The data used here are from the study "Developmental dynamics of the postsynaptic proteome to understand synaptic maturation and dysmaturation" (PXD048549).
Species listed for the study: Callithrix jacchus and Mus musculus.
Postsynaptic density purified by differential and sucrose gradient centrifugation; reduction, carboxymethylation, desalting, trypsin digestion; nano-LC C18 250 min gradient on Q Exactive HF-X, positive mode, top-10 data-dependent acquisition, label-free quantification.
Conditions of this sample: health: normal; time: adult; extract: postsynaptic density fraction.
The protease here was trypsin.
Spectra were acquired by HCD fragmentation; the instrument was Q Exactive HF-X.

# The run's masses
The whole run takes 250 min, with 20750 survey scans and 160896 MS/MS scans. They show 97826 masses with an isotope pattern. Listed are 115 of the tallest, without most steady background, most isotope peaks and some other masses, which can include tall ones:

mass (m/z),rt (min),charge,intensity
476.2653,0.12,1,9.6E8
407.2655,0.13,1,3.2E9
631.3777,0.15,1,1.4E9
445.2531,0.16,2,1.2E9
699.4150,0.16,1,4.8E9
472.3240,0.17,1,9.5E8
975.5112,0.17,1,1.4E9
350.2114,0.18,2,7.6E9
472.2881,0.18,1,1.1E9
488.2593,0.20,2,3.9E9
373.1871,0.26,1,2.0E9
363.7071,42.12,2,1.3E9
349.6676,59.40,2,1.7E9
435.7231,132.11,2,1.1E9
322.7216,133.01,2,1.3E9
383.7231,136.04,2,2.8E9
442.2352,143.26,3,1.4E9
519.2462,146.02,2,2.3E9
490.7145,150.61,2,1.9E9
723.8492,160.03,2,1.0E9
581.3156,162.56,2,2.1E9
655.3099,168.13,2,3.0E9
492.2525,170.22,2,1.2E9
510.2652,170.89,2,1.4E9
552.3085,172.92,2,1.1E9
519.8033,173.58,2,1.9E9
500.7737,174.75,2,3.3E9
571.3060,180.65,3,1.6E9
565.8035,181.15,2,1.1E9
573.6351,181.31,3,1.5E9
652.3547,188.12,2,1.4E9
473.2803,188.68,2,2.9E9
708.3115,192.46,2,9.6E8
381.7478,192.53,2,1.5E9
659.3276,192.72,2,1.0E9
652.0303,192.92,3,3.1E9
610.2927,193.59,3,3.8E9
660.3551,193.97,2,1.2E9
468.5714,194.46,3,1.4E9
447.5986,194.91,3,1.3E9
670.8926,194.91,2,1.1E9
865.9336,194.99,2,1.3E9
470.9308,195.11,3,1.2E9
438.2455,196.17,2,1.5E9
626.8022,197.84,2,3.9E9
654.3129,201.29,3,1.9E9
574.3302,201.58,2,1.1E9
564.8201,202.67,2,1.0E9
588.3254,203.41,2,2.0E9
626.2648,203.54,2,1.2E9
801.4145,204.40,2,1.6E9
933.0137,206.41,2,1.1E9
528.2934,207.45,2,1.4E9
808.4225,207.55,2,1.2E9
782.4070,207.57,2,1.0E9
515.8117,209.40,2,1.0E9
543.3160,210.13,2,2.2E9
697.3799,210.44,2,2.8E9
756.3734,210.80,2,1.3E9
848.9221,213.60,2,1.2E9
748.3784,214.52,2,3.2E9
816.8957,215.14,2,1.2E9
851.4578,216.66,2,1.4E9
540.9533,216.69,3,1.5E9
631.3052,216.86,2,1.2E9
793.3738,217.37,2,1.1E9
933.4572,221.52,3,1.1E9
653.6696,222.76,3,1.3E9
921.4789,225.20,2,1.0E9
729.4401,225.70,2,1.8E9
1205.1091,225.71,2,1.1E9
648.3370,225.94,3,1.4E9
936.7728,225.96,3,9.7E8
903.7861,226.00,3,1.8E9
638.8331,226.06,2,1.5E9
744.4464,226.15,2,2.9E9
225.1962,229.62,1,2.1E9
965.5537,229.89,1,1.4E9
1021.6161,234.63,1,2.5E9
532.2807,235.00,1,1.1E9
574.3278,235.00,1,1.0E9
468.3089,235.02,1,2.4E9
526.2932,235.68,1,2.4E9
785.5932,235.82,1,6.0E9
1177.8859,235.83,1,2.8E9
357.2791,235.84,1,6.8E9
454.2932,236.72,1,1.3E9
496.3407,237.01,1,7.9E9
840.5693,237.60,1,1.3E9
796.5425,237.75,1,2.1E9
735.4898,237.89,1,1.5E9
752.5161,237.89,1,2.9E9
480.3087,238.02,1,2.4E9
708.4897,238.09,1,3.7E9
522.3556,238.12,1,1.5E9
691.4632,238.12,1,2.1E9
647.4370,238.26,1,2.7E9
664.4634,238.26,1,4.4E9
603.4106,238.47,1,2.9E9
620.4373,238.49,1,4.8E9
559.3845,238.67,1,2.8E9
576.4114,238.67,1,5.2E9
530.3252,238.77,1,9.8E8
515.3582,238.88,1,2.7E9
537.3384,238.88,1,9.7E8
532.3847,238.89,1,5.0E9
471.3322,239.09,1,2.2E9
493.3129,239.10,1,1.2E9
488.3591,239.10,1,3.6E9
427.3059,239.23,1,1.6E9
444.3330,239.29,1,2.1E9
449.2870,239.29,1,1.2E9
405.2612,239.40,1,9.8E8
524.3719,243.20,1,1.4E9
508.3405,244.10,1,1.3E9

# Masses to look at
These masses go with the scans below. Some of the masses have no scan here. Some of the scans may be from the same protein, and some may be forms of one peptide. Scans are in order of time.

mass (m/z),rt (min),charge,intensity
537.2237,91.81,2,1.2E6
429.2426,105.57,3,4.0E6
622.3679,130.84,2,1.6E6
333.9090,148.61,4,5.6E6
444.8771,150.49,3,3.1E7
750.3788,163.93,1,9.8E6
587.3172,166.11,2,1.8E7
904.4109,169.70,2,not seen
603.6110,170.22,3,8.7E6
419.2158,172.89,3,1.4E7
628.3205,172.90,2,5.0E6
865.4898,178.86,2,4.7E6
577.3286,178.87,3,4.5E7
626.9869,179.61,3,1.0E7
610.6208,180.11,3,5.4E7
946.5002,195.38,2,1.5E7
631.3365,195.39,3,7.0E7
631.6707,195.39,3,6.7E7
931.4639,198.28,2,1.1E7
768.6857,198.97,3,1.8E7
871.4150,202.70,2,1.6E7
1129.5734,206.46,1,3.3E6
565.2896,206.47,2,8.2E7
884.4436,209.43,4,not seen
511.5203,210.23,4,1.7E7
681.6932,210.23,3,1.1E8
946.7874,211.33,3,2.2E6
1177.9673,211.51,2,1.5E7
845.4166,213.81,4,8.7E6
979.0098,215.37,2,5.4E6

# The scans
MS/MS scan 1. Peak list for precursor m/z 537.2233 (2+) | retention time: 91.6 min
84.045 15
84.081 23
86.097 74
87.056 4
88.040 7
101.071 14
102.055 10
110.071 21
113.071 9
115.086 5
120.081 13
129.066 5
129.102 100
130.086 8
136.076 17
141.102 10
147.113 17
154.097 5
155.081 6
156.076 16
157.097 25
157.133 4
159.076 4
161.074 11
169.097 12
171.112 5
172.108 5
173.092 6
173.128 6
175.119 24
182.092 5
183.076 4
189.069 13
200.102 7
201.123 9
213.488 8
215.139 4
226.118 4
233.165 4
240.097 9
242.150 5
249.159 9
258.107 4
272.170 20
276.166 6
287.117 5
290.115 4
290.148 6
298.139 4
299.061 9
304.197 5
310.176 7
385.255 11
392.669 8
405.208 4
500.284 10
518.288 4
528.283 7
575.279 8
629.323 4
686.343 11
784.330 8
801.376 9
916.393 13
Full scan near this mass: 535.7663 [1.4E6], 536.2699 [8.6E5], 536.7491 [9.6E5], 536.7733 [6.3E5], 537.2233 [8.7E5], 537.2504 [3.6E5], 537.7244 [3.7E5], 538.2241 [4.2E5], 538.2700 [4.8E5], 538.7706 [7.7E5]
Identified fragments: {"y1+": 156.076, "y2+": 287.117, "y7+": 784.330, "y7++": 392.669, "b2+": 189.069, "b3+": 290.115, "a2+": 161.074, "immonium E-H2O": 84.045, "immonium E": 102.055, "immonium H": 110.071}
Matches: {"GMTPAEAEMH": "about even, 45%"}
Protein: Erythrocyte membrane protein band 4.1 like 3 (EPB41L3, F7GJS5), if the peptide is right

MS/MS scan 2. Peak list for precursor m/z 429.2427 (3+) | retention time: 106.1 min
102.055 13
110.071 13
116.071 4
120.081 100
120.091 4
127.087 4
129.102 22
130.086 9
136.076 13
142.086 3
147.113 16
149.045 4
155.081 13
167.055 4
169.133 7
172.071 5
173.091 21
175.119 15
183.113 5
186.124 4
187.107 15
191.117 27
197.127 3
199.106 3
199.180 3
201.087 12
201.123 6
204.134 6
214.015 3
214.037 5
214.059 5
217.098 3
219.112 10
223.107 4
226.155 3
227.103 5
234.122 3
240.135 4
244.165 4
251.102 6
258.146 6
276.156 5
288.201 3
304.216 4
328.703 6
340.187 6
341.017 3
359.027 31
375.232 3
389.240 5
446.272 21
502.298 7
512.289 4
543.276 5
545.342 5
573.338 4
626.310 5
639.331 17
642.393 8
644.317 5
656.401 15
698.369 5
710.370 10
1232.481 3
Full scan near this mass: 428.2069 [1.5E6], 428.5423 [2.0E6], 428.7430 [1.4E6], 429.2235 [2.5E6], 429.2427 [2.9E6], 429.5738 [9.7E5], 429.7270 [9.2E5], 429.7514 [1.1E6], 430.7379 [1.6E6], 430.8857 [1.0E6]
Identified fragments: {"y1+": 175.119, "y2+": 288.201, "y4+": 446.272, "y5+": 545.342, "y6+": 642.393, "b2+": 186.124, "b5+": 543.276, "b6+": 644.317, "b6-H2O+": 626.310, "immonium E": 102.055}
Matches: {"KGEEVTPVSAIR": "highly likely, 90%"}
Protein: Erythrocyte membrane protein band 4.1 like 3 (EPB41L3, F7GJS5)

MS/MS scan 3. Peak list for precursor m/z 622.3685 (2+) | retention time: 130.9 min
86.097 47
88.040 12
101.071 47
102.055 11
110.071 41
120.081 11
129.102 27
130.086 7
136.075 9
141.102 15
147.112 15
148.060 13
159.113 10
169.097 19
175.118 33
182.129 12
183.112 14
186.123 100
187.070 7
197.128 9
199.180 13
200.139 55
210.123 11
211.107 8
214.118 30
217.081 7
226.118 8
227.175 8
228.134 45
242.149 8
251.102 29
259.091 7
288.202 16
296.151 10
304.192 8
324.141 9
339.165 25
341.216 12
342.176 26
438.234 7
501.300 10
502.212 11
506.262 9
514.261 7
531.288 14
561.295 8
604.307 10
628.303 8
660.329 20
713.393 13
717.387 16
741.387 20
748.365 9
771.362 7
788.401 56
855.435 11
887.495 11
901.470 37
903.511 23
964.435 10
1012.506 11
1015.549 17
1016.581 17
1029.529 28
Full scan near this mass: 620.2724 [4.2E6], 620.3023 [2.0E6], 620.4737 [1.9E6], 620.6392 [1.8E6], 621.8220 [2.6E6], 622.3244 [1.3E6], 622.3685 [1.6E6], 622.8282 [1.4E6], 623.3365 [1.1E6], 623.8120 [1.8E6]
Identified fragments: {"y1+": 147.112, "y4+": 501.300, "y8+": 903.511, "b2+": 228.134, "b3+": 341.216, "y1-H2O+": 129.102, "y1-NH3+": 130.086, "b2-H2O+": 210.123, "b2-NH3+": 211.107, "a2+": 200.139, "immonium L/I": 86.097, "immonium E": 102.055}
Matches: {"NLITTVTPEKK": "about even, 60%"}
Protein: Erythrocyte membrane protein band 4.1 like 3 (EPB41L3, F7GJS5), if the peptide is right

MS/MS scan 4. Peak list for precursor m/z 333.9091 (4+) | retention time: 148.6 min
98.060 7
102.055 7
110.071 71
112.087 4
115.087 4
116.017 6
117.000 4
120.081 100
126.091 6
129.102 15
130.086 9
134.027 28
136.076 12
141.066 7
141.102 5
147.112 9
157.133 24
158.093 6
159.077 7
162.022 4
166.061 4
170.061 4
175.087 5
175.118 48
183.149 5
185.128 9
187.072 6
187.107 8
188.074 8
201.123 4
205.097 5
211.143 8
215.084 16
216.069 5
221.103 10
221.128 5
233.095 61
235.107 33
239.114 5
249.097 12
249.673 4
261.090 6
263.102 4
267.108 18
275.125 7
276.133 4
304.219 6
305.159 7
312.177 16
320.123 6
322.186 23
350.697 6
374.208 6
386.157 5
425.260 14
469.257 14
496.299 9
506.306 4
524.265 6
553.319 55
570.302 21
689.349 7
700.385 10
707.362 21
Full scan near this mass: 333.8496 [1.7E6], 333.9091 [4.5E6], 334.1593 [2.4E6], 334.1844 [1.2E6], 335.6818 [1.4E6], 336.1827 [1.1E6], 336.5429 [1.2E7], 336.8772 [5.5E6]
Identified fragments: {"y1+": 175.118, "y2+": 322.186, "y3+": 469.257, "y4+": 570.302, "y5+": 707.362, "b2+": 261.090, "y1-NH3+": 158.093, "y2-NH3+": 305.159, "y5-H2O+": 689.349, "a2+": 233.095, "internal HT-H2O": 221.103, "internal HT": 239.114, "internal EH-H2O": 249.097, "internal EH": 267.108, "internal HH": 275.125, "immonium E": 102.055, "immonium H": 110.071, "immonium R-NH3": 112.087, "immonium F": 120.081}
Matches: {"VC(cm)VEHHTFFR": "almost certain, 99%"}
Protein: Erythrocyte membrane protein band 4.1 like 3 (EPB41L3, F7GJS5) (or a close relative)
Probably co-isolated: LADFGALHR, charge 3, m/z 333.85; its peaks: b2+ 185.128, y2+ 312.177, y3+ 425.260, y4+ 496.299, y5+ 553.319, y6+ 700.385

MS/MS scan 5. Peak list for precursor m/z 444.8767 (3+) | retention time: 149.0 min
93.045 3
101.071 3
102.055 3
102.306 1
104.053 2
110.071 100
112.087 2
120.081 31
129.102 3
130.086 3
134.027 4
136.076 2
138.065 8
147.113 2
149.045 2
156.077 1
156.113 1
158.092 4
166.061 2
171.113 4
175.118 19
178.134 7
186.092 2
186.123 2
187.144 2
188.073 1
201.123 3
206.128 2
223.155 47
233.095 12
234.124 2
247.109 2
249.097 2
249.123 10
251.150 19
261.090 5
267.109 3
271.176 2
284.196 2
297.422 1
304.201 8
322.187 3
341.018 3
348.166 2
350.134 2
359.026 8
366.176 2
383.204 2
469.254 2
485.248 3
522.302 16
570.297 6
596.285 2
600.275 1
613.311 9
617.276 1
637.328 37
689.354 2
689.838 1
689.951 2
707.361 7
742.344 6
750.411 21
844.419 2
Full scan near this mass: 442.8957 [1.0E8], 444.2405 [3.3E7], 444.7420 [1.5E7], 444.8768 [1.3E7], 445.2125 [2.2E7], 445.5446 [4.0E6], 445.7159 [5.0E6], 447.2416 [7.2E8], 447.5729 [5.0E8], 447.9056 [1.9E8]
Same neutral mass as scan 4, at another charge and at about the same time. Recurring here: scan 4's b2+, y1+, y2+, y3+, y4+ and y5+.
Identified fragments: {"y1+": 175.118, "y2+": 322.187, "y3+": 469.254, "y4+": 570.297, "y5+": 707.361, "y6+": 844.419, "y9++": 617.276, "b2+": 261.090, "y1-NH3+": 158.092, "y5-H2O+": 689.354, "a2+": 233.095, "internal EH-H2O": 249.097, "internal TF": 249.123, "internal EH": 267.109, "internal VEH-H2O": 348.166, "internal VEH": 366.176, "immonium E": 102.055, "immonium H": 110.071, "immonium R-NH3": 112.087, "immonium F": 120.081}
Matches: {"VC(cm)VEHHTFFR": "almost certain, 99%"}
Protein: Erythrocyte membrane protein band 4.1 like 3 (EPB41L3, F7GJS5) (or a close relative)

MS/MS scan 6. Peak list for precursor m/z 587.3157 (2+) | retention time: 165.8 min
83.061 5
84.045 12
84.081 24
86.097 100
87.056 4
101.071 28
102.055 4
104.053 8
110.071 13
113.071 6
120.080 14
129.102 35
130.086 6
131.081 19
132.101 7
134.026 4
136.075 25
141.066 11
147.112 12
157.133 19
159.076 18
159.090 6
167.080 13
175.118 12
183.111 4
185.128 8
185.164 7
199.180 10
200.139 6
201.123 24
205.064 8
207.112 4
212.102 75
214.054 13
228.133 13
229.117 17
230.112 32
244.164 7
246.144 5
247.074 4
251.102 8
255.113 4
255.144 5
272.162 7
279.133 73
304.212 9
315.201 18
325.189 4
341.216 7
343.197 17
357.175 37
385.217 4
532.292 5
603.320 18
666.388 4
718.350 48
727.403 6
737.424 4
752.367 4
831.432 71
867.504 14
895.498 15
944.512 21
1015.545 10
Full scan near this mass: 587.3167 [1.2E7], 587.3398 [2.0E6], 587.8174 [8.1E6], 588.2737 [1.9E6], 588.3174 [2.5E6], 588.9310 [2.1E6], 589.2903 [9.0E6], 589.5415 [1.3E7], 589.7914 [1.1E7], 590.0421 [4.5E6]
Identified fragments: {"y2+": 279.133, "y5+": 603.320, "y6+": 718.350, "y7+": 831.432, "y8+": 944.512, "y9+": 1015.545, "b2+": 159.076, "b3+": 230.112, "b4+": 343.197, "b7+": 727.403, "b9+": 895.498, "b2-H2O+": 141.066, "b3-H2O+": 212.102, "b4-H2O+": 325.189, "a2+": 131.081, "a4+": 315.201, "a9+": 867.504, "internal AL-CO": 157.133, "internal AL": 185.128, "internal ID-CO": 201.123, "internal ID": 229.117, "internal IDR": 385.217, "immonium L/I": 86.097, "immonium Y": 136.075}
Matches: {"ASALIDRPAPY": "almost certain, 99%"}
Protein: Erythrocyte membrane protein band 4.1 like 3 (EPB41L3, F7GJS5)

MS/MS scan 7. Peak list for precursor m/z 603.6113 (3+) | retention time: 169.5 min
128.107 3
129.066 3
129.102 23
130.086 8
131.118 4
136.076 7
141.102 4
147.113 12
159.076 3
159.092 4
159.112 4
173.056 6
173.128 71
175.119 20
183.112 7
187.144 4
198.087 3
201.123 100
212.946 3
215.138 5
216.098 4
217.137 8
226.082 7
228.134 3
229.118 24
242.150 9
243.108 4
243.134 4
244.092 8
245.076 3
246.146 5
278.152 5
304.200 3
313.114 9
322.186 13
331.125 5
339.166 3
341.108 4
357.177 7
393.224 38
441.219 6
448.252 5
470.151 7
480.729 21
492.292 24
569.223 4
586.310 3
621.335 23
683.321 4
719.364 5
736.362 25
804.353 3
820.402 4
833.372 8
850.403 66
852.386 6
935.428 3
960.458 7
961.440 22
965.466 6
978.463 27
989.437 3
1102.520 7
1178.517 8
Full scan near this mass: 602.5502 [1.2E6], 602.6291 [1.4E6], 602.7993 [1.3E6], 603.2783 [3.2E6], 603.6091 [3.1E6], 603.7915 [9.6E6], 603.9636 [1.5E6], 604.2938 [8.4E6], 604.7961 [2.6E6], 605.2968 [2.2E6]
Identified fragments: {"y1+": 147.113, "y2+": 278.152, "y3+": 441.219, "y6+": 820.402, "y9+": 1178.517, "y14++": 804.353, "b2+": 201.123, "y1-H2O+": 129.102, "y1-NH3+": 130.086, "y15-NH3++": 852.386, "b2-H2O+": 183.112, "a2+": 173.128, "internal GAS-H2O": 198.087, "internal GAS": 216.098, "internal DGA": 244.092, "internal DGAS": 331.125, "internal LDGA": 357.177, "immonium Y": 136.076}
Matches: {"SLDGASVDENHEIYMK picked at isotope +1": "highly likely, 90%"}
Protein: Erythrocyte membrane protein band 4.1 like 3 (EPB41L3, F7GJS5) (or a close relative)

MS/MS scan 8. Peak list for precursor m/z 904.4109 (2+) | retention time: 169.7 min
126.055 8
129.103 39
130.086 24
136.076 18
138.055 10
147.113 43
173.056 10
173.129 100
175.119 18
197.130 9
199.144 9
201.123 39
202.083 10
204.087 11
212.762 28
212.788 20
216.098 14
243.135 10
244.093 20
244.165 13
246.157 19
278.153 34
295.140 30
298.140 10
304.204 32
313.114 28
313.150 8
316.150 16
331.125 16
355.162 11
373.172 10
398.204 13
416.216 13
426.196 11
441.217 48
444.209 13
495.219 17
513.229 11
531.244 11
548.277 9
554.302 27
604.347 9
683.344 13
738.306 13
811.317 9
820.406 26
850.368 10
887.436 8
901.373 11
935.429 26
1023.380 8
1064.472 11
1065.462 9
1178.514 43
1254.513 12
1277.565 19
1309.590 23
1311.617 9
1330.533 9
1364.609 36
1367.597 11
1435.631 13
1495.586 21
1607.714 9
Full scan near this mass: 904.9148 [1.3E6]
Identified fragments: {"y1+": 147.113, "y2+": 278.153, "y3+": 441.217, "y4+": 554.302, "y5+": 683.344, "y6+": 820.406, "y9+": 1178.514, "y10+": 1277.565, "y11+": 1364.609, "y12+": 1435.631, "y14+": 1607.714, "b2+": 201.123, "b3+": 316.150, "b4+": 373.172, "b5+": 444.209, "b6+": 531.244, "b12+": 1254.513, "b13+": 1367.597, "y1-H2O+": 129.103, "y1-NH3+": 130.086, "b3-H2O+": 298.140, "b4-H2O+": 355.162, "b5-H2O+": 426.196, "b6-H2O+": 513.229, "a2+": 173.129, "a5+": 416.216, "internal DG": 173.056, "internal GAS": 216.098, "internal EI": 243.135, "internal EN": 244.093, "internal DGAS": 331.125, "immonium Y": 136.076}
Matches: {"SLDGASVDENHEIYMK": "almost certain, 99%"}
Protein: Erythrocyte membrane protein band 4.1 like 3 (EPB41L3, F7GJS5) (or a close relative)

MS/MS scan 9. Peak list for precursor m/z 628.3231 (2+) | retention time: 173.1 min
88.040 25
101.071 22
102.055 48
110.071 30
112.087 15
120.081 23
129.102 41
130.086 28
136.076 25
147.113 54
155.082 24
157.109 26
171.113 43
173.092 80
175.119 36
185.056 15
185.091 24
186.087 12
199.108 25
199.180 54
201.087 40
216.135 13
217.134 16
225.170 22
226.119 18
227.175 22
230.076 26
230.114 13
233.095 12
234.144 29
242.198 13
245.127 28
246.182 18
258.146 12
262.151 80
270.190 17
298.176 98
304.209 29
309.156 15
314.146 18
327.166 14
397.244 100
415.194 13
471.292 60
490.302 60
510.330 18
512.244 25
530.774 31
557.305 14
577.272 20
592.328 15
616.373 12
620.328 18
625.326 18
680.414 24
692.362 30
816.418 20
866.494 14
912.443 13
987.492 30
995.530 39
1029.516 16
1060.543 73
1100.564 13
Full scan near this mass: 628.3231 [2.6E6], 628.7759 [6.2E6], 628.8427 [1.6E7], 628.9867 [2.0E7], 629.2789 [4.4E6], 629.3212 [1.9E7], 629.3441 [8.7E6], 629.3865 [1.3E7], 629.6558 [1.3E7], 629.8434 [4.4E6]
Identified fragments: {"y1+": 147.113, "y5+": 616.373, "y7+": 866.494, "y1-H2O+": 129.102, "y1-NH3+": 130.086, "y2-H2O+": 258.146, "a2+": 233.095, "immonium E": 102.055, "immonium H": 110.071}
Matches: {"VC(cm)EHLNLLEK": "highly likely, 90%"}
Protein: Erythrocyte membrane protein band 4.1 like 3 (EPB41L3, F7GJS5) (or a close relative)

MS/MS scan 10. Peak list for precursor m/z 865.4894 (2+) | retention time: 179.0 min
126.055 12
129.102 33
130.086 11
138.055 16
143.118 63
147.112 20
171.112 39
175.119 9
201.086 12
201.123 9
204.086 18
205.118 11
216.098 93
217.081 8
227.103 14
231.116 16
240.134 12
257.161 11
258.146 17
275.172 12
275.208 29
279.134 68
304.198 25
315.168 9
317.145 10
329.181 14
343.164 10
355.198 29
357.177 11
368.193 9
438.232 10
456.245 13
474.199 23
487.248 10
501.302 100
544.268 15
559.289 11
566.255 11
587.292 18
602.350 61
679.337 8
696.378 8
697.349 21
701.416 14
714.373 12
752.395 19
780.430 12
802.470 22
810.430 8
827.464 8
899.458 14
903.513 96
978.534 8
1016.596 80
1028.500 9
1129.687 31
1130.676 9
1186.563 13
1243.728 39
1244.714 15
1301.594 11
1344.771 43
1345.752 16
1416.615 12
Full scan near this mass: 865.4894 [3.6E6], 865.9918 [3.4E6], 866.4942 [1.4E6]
Identified fragments: {"y1+": 147.112, "y2+": 275.208, "y4+": 501.302, "y5+": 602.350, "y6+": 701.416, "y7+": 802.470, "y8+": 903.513, "y9+": 1016.596, "y10+": 1129.687, "y11+": 1243.728, "y12+": 1344.771, "y14++": 780.430, "b2+": 171.112, "b3+": 258.146, "b5+": 487.248, "b7+": 714.373, "b8+": 827.464, "y1-H2O+": 129.102, "y1-NH3+": 130.086, "b3-H2O+": 240.134, "b4-H2O+": 368.193, "b7-H2O+": 696.378, "b7-NH3+": 697.349, "b8-NH3+": 810.430, "a2+": 143.118, "internal IS": 201.123, "internal SQ": 216.098, "internal PE": 227.103, "internal SQT": 317.145, "internal ISQ": 329.181, "internal PEK": 355.198, "internal TPEK": 456.245}
Matches: {"GISQTNLITTVTPEKK": "almost certain, 99%"}
Protein: Erythrocyte membrane protein band 4.1 like 3 (EPB41L3, F7GJS5)

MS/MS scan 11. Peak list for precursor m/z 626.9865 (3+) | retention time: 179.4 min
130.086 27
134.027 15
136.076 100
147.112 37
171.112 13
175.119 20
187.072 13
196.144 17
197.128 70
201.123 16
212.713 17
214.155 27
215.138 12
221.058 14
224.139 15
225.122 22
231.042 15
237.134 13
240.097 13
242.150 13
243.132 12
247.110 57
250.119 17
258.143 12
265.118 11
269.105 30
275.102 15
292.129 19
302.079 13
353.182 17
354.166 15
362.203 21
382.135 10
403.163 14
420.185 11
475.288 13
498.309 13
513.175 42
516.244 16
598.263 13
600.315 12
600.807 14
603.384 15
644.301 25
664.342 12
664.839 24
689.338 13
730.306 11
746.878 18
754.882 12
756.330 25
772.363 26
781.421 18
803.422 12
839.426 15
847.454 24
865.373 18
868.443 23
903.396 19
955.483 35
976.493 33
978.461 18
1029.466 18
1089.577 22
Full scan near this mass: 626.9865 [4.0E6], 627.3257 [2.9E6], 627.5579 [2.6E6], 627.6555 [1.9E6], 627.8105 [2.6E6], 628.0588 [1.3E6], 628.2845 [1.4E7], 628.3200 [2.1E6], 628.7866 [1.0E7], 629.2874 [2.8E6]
Identified fragments: {"y1+": 147.112, "y3+": 362.203, "y4+": 475.288, "y5+": 603.384, "y7+": 847.454, "y8+": 976.493, "y9+": 1089.577, "y12++": 754.882, "b2+": 242.150, "y1-NH3+": 130.086, "y2-NH3+": 258.143, "y10-H2O++": 600.315, "y10-NH3++": 600.807, "y11-H2O++": 664.342, "y11-NH3++": 664.839, "b2-H2O+": 224.139, "b2-NH3+": 225.122, "b3-H2O+": 353.182, "b3-NH3+": 354.166, "b4-H2O+": 516.244, "b5-H2O+": 644.301, "b6-H2O+": 772.363, "a2+": 214.155, "internal LS": 201.123, "internal LE-CO": 215.138, "internal LE": 243.132, "internal YQ": 292.129, "internal YQQ": 420.185, "immonium Y": 136.076}
Matches: {"QLEYQQLEEDKLSQK": "almost certain, 99%"}
Protein: Erythrocyte membrane protein band 4.1 like 3 (EPB41L3, F7GJS5)

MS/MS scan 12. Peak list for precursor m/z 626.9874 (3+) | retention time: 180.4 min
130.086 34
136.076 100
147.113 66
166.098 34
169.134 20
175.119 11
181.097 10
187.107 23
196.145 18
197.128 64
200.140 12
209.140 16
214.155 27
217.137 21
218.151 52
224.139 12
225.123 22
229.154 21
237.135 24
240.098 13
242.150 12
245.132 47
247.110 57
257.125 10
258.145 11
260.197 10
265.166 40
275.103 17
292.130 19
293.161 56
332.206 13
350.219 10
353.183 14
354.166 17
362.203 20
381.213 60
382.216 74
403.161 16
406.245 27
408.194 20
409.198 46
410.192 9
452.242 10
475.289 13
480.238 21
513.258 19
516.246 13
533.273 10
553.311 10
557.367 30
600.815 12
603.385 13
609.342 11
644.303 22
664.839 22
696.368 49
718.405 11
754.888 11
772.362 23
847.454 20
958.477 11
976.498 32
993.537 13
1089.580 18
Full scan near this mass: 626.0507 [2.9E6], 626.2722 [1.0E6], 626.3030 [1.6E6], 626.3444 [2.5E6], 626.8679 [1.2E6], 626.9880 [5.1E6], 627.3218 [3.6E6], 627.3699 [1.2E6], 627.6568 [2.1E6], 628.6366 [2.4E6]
The same precursor as scan 11. Shared peaks include scan 11's y1+, y3+, y4+, y5+, y7+, y8+, y9+ and y12++.
Identified fragments: {"y1+": 147.113, "y3+": 362.203, "y4+": 475.289, "y5+": 603.385, "y6+": 718.405, "y7+": 847.454, "y8+": 976.498, "y9+": 1089.580, "y12++": 754.888, "b2+": 242.150, "y1-NH3+": 130.086, "y2-NH3+": 258.145, "y8-H2O+": 958.477, "y8-NH3++": 480.238, "y10-NH3++": 600.815, "y11-NH3++": 664.839, "b2-H2O+": 224.139, "b2-NH3+": 225.123, "b3-H2O+": 353.183, "b3-NH3+": 354.166, "b4-H2O+": 516.246, "b5-H2O+": 644.303, "b6-H2O+": 772.362, "a2+": 214.155, "internal YQQL": 533.273, "immonium Y": 136.076}
Matches: {"QLEYQQLEEDKLSQK": "almost certain, 99%"}
Protein: Erythrocyte membrane protein band 4.1 like 3 (EPB41L3, F7GJS5)

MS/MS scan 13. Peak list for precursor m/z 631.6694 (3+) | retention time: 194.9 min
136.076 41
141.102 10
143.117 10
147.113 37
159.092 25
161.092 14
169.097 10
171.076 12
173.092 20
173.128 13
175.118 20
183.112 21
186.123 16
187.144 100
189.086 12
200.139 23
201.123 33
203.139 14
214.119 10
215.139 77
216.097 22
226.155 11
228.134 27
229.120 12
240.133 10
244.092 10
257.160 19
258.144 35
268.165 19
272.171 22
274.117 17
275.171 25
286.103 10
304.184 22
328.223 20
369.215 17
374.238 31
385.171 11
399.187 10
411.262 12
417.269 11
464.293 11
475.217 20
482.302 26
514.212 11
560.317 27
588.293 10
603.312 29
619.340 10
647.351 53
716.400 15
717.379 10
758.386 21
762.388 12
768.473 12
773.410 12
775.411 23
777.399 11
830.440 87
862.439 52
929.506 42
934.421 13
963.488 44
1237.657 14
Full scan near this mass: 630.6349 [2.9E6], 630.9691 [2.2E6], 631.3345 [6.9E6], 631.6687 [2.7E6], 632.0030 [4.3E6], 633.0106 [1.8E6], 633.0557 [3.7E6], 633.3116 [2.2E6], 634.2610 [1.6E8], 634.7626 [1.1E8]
Identified fragments: {"y1+": 147.113, "y2+": 275.171, "y3+": 374.238, "y4+": 560.317, "y5+": 647.351, "y6+": 775.411, "y7+": 862.439, "y8+": 963.488, "b2+": 226.155, "b5+": 603.312, "b6+": 716.400, "b7+": 773.410, "b8+": 830.440, "b9+": 929.506, "y2-H2O+": 257.160, "y2-NH3+": 258.144, "y6-NH3+": 758.386, "internal GGV": 214.119, "internal IGG": 228.134, "internal PTEF": 475.217, "immonium W": 159.092}
Matches: {"KPTEFIGGVTSQSWVQK picked at isotope +1": "almost certain, 99%"}
Protein: Erythrocyte membrane protein band 4.1 like 3 (EPB41L3, F7GJS5)

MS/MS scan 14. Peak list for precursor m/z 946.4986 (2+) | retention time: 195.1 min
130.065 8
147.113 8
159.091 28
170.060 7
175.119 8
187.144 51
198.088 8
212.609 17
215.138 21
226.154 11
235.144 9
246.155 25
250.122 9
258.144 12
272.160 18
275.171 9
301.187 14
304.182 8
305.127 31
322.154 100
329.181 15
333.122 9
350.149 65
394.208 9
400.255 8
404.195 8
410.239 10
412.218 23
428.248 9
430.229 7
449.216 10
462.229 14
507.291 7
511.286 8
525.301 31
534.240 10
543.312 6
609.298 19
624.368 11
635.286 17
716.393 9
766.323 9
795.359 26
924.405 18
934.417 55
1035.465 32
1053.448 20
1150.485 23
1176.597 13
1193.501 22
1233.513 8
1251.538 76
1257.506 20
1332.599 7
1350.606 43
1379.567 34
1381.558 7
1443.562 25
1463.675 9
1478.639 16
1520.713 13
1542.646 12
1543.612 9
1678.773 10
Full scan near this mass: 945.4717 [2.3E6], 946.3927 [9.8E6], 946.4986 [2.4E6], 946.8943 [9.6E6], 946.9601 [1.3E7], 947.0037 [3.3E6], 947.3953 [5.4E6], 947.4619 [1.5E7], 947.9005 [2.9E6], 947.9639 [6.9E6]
Identified fragments: {"y1+": 147.113, "y2+": 275.171, "y11+": 1176.597, "b2+": 226.154, "b6+": 716.393, "y2-NH3+": 258.144, "immonium W": 159.091}
Matches: {"KPTEFIGGVTSQSWVQK": "highly likely, 90%"}
Protein: Erythrocyte membrane protein band 4.1 like 3 (EPB41L3, F7GJS5)

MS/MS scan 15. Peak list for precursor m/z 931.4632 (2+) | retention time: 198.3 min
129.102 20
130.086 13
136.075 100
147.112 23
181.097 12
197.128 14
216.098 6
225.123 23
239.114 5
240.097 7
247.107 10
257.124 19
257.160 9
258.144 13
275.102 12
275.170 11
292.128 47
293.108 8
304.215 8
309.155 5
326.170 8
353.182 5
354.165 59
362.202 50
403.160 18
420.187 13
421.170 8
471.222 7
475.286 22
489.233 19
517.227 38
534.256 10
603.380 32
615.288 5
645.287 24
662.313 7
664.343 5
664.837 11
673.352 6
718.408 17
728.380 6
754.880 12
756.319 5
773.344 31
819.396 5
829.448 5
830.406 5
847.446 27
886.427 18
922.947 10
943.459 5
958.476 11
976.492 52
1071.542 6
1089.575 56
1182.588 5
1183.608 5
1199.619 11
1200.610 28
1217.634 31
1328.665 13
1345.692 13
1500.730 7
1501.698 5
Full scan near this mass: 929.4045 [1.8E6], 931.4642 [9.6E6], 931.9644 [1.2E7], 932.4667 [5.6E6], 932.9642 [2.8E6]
Against scan 11, this peptide measures about 17.03 Da lighter. Recurring here: scan 11's y1+, y3+, y4+, y5+, y7+, y8+, y9+ and y12++. Shifted by that mass: scan 11's b2+ to 225.123.
Identified fragments: {"y1+": 147.112, "y2+": 275.170, "y3+": 362.202, "y4+": 475.286, "y5+": 603.380, "y6+": 718.408, "y7+": 847.446, "y8+": 976.492, "y9+": 1089.575, "y10+": 1217.634, "y11+": 1345.692, "y11++": 673.352, "y12++": 754.880, "y13++": 819.396, "b2+": 225.123, "b3+": 354.165, "b4+": 517.227, "b5+": 645.287, "b6+": 773.344, "b7+": 886.427, "b12+": 1500.730, "y1-H2O+": 129.102, "y1-NH3+": 130.086, "y2-H2O+": 257.160, "y2-NH3+": 258.144, "y8-H2O+": 958.476, "y10-H2O+": 1199.619, "y10-NH3+": 1200.610, "y11-NH3+": 1328.665, "y11-H2O++": 664.343, "y11-NH3++": 664.837, "b6-NH3+": 756.319, "a2+": 197.128, "a3+": 326.170, "a4+": 489.233, "p-NH3++": 922.947, "internal SQ": 216.098, "internal QQ": 257.124, "internal YQ": 292.128, "internal EYQ-H2O": 403.160, "internal YQQ": 420.187, "internal EYQ": 421.170, "internal LEYQ": 534.256, "immonium Y": 136.075}
Matches: {"(pyro)-QLEYQQLEEDKLSQK": "almost certain, 99%"}
Protein: Erythrocyte membrane protein band 4.1 like 3 (EPB41L3, F7GJS5)

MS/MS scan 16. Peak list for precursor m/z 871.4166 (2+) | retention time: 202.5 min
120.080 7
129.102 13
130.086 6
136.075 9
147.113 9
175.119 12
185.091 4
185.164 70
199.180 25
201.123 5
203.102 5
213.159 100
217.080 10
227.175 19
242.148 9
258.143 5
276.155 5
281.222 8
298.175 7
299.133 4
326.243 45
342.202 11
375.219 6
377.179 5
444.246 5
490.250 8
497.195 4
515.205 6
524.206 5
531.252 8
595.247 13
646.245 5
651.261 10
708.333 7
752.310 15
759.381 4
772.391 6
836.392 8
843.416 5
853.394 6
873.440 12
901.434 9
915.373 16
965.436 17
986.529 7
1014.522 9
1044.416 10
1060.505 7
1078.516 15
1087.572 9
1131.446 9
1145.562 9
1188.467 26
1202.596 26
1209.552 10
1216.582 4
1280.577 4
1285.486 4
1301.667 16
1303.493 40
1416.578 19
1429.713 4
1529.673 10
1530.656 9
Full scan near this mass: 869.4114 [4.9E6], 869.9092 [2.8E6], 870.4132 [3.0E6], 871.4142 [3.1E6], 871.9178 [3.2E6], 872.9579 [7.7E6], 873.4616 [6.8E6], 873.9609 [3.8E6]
Identified fragments: {"y1+": 147.113, "y2+": 276.155, "y3+": 375.219, "y4+": 490.250, "y5+": 651.261, "y6+": 752.310, "y7+": 915.373, "y8+": 1044.416, "y9+": 1131.446, "y10+": 1188.467, "y11+": 1303.493, "y12+": 1416.578, "y13+": 1529.673, "b2+": 213.159, "b3+": 326.243, "y1-H2O+": 129.102, "y1-NH3+": 130.086, "y2-H2O+": 258.143, "y11-H2O+": 1285.486, "a2+": 185.164, "internal IL-CO": 199.180, "internal SE": 217.080, "internal IL": 227.175, "internal LLD": 342.202, "immonium Y": 136.075}
Matches: {"VILLDGSEYTC(cm)DVEK": "almost certain, 99%"}
Protein: Erythrocyte membrane protein band 4.1 like 3 (EPB41L3, F7GJS5)

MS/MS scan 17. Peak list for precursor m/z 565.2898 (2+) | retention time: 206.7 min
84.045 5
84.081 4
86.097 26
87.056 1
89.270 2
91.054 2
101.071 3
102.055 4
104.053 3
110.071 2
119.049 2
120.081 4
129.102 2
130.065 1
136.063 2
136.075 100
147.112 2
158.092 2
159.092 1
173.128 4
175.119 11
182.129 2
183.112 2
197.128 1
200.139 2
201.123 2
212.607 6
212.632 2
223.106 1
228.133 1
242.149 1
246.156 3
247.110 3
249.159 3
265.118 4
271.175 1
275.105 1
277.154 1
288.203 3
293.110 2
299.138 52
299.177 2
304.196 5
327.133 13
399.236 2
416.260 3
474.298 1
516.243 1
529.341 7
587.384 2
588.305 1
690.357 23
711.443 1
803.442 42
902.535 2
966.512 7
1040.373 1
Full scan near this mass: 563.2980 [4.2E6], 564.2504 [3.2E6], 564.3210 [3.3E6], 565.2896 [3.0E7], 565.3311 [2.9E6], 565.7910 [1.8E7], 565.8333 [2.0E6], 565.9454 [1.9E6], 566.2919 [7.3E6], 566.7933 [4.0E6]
Identified fragments: {"y1+": 175.119, "y2+": 288.203, "y3+": 416.260, "y4+": 529.341, "y5+": 690.357, "y6+": 803.442, "y7+": 966.512, "b2+": 327.133, "y1-NH3+": 158.092, "y2-NH3+": 271.175, "y3-NH3+": 399.236, "a2+": 299.138, "internal LQ": 242.149, "internal LC(cm)-CO": 247.110, "internal YL-CO": 249.159, "internal LC(cm)": 275.105, "internal YL": 277.154, "immonium Q-NH3": 84.045, "immonium L/I": 86.097, "immonium Q": 101.071, "immonium Y": 136.075}
Matches: {"YYLC(cm)LQLR": "almost certain, 99%"}
Protein: Erythrocyte membrane protein band 4.1 like 3 (EPB41L3, F7GJS5) (or a close relative)

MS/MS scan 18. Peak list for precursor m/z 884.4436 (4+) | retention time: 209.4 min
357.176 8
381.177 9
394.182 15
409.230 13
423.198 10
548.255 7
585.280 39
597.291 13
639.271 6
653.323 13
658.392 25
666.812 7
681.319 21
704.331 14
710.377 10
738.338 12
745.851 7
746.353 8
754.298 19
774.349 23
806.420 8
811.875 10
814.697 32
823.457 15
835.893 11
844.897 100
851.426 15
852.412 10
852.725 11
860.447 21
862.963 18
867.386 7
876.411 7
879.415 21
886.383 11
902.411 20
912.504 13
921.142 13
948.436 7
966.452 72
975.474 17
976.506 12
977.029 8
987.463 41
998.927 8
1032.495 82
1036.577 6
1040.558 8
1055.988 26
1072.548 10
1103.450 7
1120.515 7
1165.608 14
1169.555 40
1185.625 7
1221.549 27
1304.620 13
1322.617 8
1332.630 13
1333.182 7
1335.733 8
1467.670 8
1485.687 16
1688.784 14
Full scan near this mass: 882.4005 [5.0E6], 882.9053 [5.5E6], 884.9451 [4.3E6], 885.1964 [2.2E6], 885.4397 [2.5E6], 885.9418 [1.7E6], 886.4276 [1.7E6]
Identified fragments: {"y15++": 806.420, "y16++": 862.963, "y17++": 912.504, "y19++": 1040.558, "y25+++": 921.142, "b5+": 394.182, "b7+": 548.255, "b9+": 774.349, "a9+": 746.353}
Matches: {"GHAGAPGPEPPTEEQQQVLEQFAAAAAHSTPVRR": "about even, 60%"}
Protein: Erythrocyte membrane protein band 4.1 like 3 (EPB41L3, F7GJS5), if the peptide is right

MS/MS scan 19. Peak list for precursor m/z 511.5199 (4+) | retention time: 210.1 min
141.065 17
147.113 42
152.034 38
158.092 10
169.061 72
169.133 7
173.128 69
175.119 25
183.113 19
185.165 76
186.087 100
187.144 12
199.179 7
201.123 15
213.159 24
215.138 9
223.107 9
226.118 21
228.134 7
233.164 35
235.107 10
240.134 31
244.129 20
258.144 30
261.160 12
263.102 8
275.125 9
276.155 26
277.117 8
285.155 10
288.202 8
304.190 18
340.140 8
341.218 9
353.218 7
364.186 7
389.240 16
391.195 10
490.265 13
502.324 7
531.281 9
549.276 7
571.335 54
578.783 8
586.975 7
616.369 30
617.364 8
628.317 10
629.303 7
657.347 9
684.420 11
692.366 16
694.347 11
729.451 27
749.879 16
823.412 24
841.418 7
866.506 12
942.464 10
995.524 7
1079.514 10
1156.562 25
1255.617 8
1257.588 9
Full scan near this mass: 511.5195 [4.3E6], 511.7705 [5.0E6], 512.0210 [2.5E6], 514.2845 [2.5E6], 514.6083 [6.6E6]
Relative to scan 9, this peptide measures about 787.42 Da heavier. The peaks in common include scan 9's y1+, y5+ and y7+.
Identified fragments: {"y1+": 147.113, "y2+": 276.155, "y3+": 389.240, "y4+": 502.324, "y5+": 616.369, "y6+": 729.451, "y7+": 866.506, "y9+": 1156.562, "y9++": 578.783, "y10+": 1255.617, "y10++": 628.317, "y11++": 692.366, "y12++": 749.879, "y13++": 823.412, "y13+++": 549.276, "y14+++": 586.975, "b2+": 186.087, "b3+": 285.155, "y2-H2O+": 258.144, "b2-NH3+": 169.061, "a2+": 158.092, "internal VL-CO": 185.165, "internal VL": 213.159, "internal QV": 228.134, "internal LF-CO": 233.164, "internal FD-CO": 235.107, "internal DK": 244.129, "internal LF": 261.160, "internal FD": 263.102, "internal QVL": 341.218, "internal FDK": 391.195, "internal FDKV": 490.265}
Matches: {"GQVLFDKVC(cm)EHLNLLEK": "almost certain, 99%"}
Protein: Erythrocyte membrane protein band 4.1 like 3 (EPB41L3, F7GJS5)

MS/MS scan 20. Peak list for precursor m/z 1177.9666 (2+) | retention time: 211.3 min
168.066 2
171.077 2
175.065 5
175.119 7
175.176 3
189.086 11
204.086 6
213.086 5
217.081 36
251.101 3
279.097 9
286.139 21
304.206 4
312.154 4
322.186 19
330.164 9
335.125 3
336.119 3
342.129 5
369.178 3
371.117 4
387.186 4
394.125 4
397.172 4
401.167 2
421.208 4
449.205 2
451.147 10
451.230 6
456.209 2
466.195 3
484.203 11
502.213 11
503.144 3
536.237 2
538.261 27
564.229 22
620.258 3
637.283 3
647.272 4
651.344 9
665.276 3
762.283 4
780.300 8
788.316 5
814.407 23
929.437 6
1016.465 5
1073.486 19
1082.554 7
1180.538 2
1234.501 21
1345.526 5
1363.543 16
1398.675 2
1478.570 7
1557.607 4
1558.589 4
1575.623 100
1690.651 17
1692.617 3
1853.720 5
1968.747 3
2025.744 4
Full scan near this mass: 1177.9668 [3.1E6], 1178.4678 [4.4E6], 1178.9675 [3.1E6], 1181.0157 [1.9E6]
Identified fragments: {"y1+": 175.119, "y2+": 322.186, "y3+": 451.230, "y4+": 538.261, "y5+": 651.344, "y6+": 814.407, "y7+": 929.437, "y8+": 1016.465, "y9+": 1073.486, "y10+": 1234.501, "y11+": 1363.543, "y12+": 1478.570, "y13+": 1575.623, "y13++": 788.316, "y14+": 1690.651, "y15+": 1853.720, "y16+": 1968.747, "y17+": 2025.744, "b2+": 217.081, "b3+": 330.164, "b4+": 387.186, "b5+": 502.213, "b6+": 665.276, "b7+": 780.300, "y11-H2O+": 1345.526, "y13-H2O+": 1557.607, "y13-NH3+": 1558.589, "b3-H2O+": 312.154, "b4-H2O+": 369.178, "b5-H2O+": 484.203, "b6-H2O+": 647.272, "a2+": 189.086, "a6+": 637.283, "internal DP": 213.086, "internal DY-CO": 251.101, "internal DY": 279.097, "internal LGD": 286.139, "internal GDY": 336.119, "internal PDE": 342.129, "internal DYD": 394.125, "internal LGDY": 449.205, "internal GDYD": 451.147, "internal PDEC(cm)": 503.144}
Matches: {"SELGDYDPDEC(cm)GSDYISEFR": "almost certain, 99%"}
Protein: Erythrocyte membrane protein band 4.1 like 3 (EPB41L3, F7GJS5)

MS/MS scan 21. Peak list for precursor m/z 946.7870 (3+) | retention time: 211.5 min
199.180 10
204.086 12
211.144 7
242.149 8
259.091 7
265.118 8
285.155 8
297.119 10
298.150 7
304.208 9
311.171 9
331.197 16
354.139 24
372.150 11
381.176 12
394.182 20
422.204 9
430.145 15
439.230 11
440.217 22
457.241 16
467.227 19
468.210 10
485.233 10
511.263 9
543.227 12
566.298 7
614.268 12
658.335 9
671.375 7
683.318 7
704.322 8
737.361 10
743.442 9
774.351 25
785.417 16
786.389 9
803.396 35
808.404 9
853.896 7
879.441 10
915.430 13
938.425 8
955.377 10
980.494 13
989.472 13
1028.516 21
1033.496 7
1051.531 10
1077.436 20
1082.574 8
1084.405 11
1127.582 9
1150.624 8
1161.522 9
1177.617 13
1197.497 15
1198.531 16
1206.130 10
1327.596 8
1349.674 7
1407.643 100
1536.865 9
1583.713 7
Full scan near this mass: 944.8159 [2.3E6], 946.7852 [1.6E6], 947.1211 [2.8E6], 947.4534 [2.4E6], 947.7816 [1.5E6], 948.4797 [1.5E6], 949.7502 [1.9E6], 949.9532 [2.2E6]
Identified fragments: {"y3+": 298.150, "y5+": 440.217, "y6+": 511.263, "y7+": 658.335, "y8+": 786.389, "y9+": 915.430, "y10+": 1028.516, "y11+": 1127.582, "b5+": 394.182, "b9+": 774.351, "b13+": 1198.531, "b14+": 1327.596, "b16+": 1583.713, "internal AAAA": 285.155, "internal PGPE": 381.176}
Matches: {"GHAGAPGPEPPTEEQQQVLEQFAAAAAH": "highly likely, 90%"}
Protein: Erythrocyte membrane protein band 4.1 like 3 (EPB41L3, F7GJS5)

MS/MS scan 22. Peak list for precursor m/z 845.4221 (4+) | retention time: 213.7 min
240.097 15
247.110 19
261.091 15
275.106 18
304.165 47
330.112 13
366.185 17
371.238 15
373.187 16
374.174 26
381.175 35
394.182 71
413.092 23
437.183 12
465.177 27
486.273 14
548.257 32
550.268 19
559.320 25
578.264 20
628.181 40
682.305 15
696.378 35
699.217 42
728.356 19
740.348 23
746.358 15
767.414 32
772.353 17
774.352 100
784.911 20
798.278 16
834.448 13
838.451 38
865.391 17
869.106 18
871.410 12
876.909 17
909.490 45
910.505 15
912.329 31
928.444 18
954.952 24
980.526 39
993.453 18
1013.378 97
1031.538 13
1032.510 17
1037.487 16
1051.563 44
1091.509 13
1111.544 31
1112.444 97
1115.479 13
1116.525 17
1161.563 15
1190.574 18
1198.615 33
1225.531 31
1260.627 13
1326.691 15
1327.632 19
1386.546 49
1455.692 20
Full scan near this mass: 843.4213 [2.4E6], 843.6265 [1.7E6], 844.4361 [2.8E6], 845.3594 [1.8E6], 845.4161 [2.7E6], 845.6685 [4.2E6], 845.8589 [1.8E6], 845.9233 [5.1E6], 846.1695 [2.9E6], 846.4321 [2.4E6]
Compared with scan 21, this peptide measures about 540.32 Da heavier. Shared peaks include that scan's b5+ and b9+. Shifted by that mass: scan 21's y3+ to 838.451 (y8+ here), y5+ to 980.526 (y10+ here), y6+ to 1051.563 (y11+ here), y8+ to 1326.691 (y13+ here).
Identified fragments: {"y3+": 371.238, "y5+": 559.320, "y6+": 696.378, "y7+": 767.414, "y8+": 838.451, "y9+": 909.490, "y10+": 980.526, "y11+": 1051.563, "y13+": 1326.691, "y15++": 784.911, "y16++": 834.448, "y24+++": 869.106, "b5+": 394.182, "b7+": 548.257, "b9+": 774.352, "b10+": 871.410, "a5+": 366.185, "a9+": 746.358, "internal PGPE": 381.175, "internal PPTEEQ": 682.305}
Matches: {"GHAGAPGPEPPTEEQQQVLEQFAAAAAHSTPVR": "highly likely, 90%"}
Protein: Erythrocyte membrane protein band 4.1 like 3 (EPB41L3, F7GJS5)

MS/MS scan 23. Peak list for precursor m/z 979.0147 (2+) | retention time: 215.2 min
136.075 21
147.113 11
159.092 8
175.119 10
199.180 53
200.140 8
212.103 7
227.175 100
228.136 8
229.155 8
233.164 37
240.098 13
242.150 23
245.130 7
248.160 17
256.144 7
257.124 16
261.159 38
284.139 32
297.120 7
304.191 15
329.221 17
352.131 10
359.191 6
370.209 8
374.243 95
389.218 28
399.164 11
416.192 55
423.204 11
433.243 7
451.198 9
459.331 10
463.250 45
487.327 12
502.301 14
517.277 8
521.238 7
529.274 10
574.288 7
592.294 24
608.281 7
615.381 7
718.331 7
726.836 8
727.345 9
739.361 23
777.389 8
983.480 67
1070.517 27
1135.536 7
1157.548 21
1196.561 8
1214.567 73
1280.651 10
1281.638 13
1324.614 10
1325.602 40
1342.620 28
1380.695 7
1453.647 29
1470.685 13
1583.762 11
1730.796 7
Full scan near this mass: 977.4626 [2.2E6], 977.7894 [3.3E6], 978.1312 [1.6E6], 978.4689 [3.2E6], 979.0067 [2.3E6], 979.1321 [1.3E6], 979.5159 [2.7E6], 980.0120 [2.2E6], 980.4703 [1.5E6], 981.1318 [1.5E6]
Identified fragments: {"y1+": 147.113, "y2+": 248.160, "y4+": 463.250, "y5+": 592.294, "y6+": 739.361, "y8+": 983.480, "y9+": 1070.517, "y10+": 1157.548, "y11+": 1214.567, "y12+": 1342.620, "y13+": 1470.685, "y14+": 1583.762, "b2+": 227.175, "b3+": 374.243, "b4+": 487.327, "b5+": 615.381, "y3-NH3+": 359.191, "y11-H2O+": 1196.561, "y12-H2O+": 1324.614, "y12-NH3+": 1325.602, "y13-NH3+": 1453.647, "y13-H2O++": 726.836, "a2+": 199.180, "a4+": 459.331, "internal IF-CO": 233.164, "internal LQ": 242.150, "internal PF": 245.130, "internal QQ": 257.124, "internal IF": 261.159, "internal LQQ": 370.209, "internal FLQ": 389.218, "internal IFLQ": 502.301, "internal FLQQ": 517.277, "internal PFFE": 521.238}
Matches: {"IIFLQQGSSPFFESQTK": "highly likely, 90%"}
Protein: Erythrocyte membrane protein band 4.1 like 3 (EPB41L3, F7GJS5)

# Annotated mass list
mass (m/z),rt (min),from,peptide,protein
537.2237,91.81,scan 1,GMTPAEAEMH (only a guess),"EPB41L3, if the peptide is right"
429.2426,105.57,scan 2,KGEEVTPVSAIR,EPB41L3
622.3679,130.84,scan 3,NLITTVTPEKK (uncertain),"EPB41L3, if the peptide is right"
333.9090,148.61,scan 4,VC(cm)VEHHTFFR,EPB41L3 (or a close relative)
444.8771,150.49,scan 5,VC(cm)VEHHTFFR,EPB41L3 (or a close relative)
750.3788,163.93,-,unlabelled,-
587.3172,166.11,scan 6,ASALIDRPAPY,EPB41L3
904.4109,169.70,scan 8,SLDGASVDENHEIYMK,EPB41L3 (or a close relative)
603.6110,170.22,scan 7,SLDGASVDENHEIYMK picked at isotope +1,EPB41L3 (or a close relative)
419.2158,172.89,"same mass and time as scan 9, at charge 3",VC(cm)EHLNLLEK,EPB41L3 (or a close relative)
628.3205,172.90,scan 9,VC(cm)EHLNLLEK,EPB41L3 (or a close relative)
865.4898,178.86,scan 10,GISQTNLITTVTPEKK,EPB41L3
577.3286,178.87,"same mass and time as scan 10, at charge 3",GISQTNLITTVTPEKK,EPB41L3
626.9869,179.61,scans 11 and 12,QLEYQQLEEDKLSQK,EPB41L3
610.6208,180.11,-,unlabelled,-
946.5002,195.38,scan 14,KPTEFIGGVTSQSWVQK,EPB41L3
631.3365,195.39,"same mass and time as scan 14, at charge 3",KPTEFIGGVTSQSWVQK,EPB41L3
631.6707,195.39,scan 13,KPTEFIGGVTSQSWVQK picked at isotope +1,EPB41L3
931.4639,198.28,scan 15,(pyro)-QLEYQQLEEDKLSQK,EPB41L3
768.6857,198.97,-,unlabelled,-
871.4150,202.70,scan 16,VILLDGSEYTC(cm)DVEK,EPB41L3
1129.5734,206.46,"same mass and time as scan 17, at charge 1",YYLC(cm)LQLR,EPB41L3 (or a close relative)
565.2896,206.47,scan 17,YYLC(cm)LQLR,EPB41L3 (or a close relative)
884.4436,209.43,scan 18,GHAGAPGPEPPTEEQQQVLEQFAAAAAHSTPVRR (uncertain),"EPB41L3, if the peptide is right"
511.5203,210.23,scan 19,GQVLFDKVC(cm)EHLNLLEK,EPB41L3
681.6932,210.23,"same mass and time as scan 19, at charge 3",GQVLFDKVC(cm)EHLNLLEK,EPB41L3
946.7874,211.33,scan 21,GHAGAPGPEPPTEEQQQVLEQFAAAAAH,EPB41L3
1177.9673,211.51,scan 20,SELGDYDPDEC(cm)GSDYISEFR,EPB41L3
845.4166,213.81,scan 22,GHAGAPGPEPPTEEQQQVLEQFAAAAAHSTPVR,EPB41L3
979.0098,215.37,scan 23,IIFLQQGSSPFFESQTK,EPB41L3

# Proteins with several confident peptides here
- Scans 2, 4, 5, 6, 7, 8, 9, 10, 11, 12, 13, 14, 15, 16, 17, 19, 20, 21, 22 and 23: 15 peptides of Erythrocyte membrane protein band 4.1 like 3 (EPB41L3, F7GJS5). These scans cover residues 27-59, 76-90, 114-128, 132-148, 203-210, 235-254, 379-388, 419-429, 443-458, 476-491, 505-516, 595-611 and 633-649 of its 862 residues. 4 of the peptides could also come from a close relative. Scans 1, 3 and 18 may belong here too.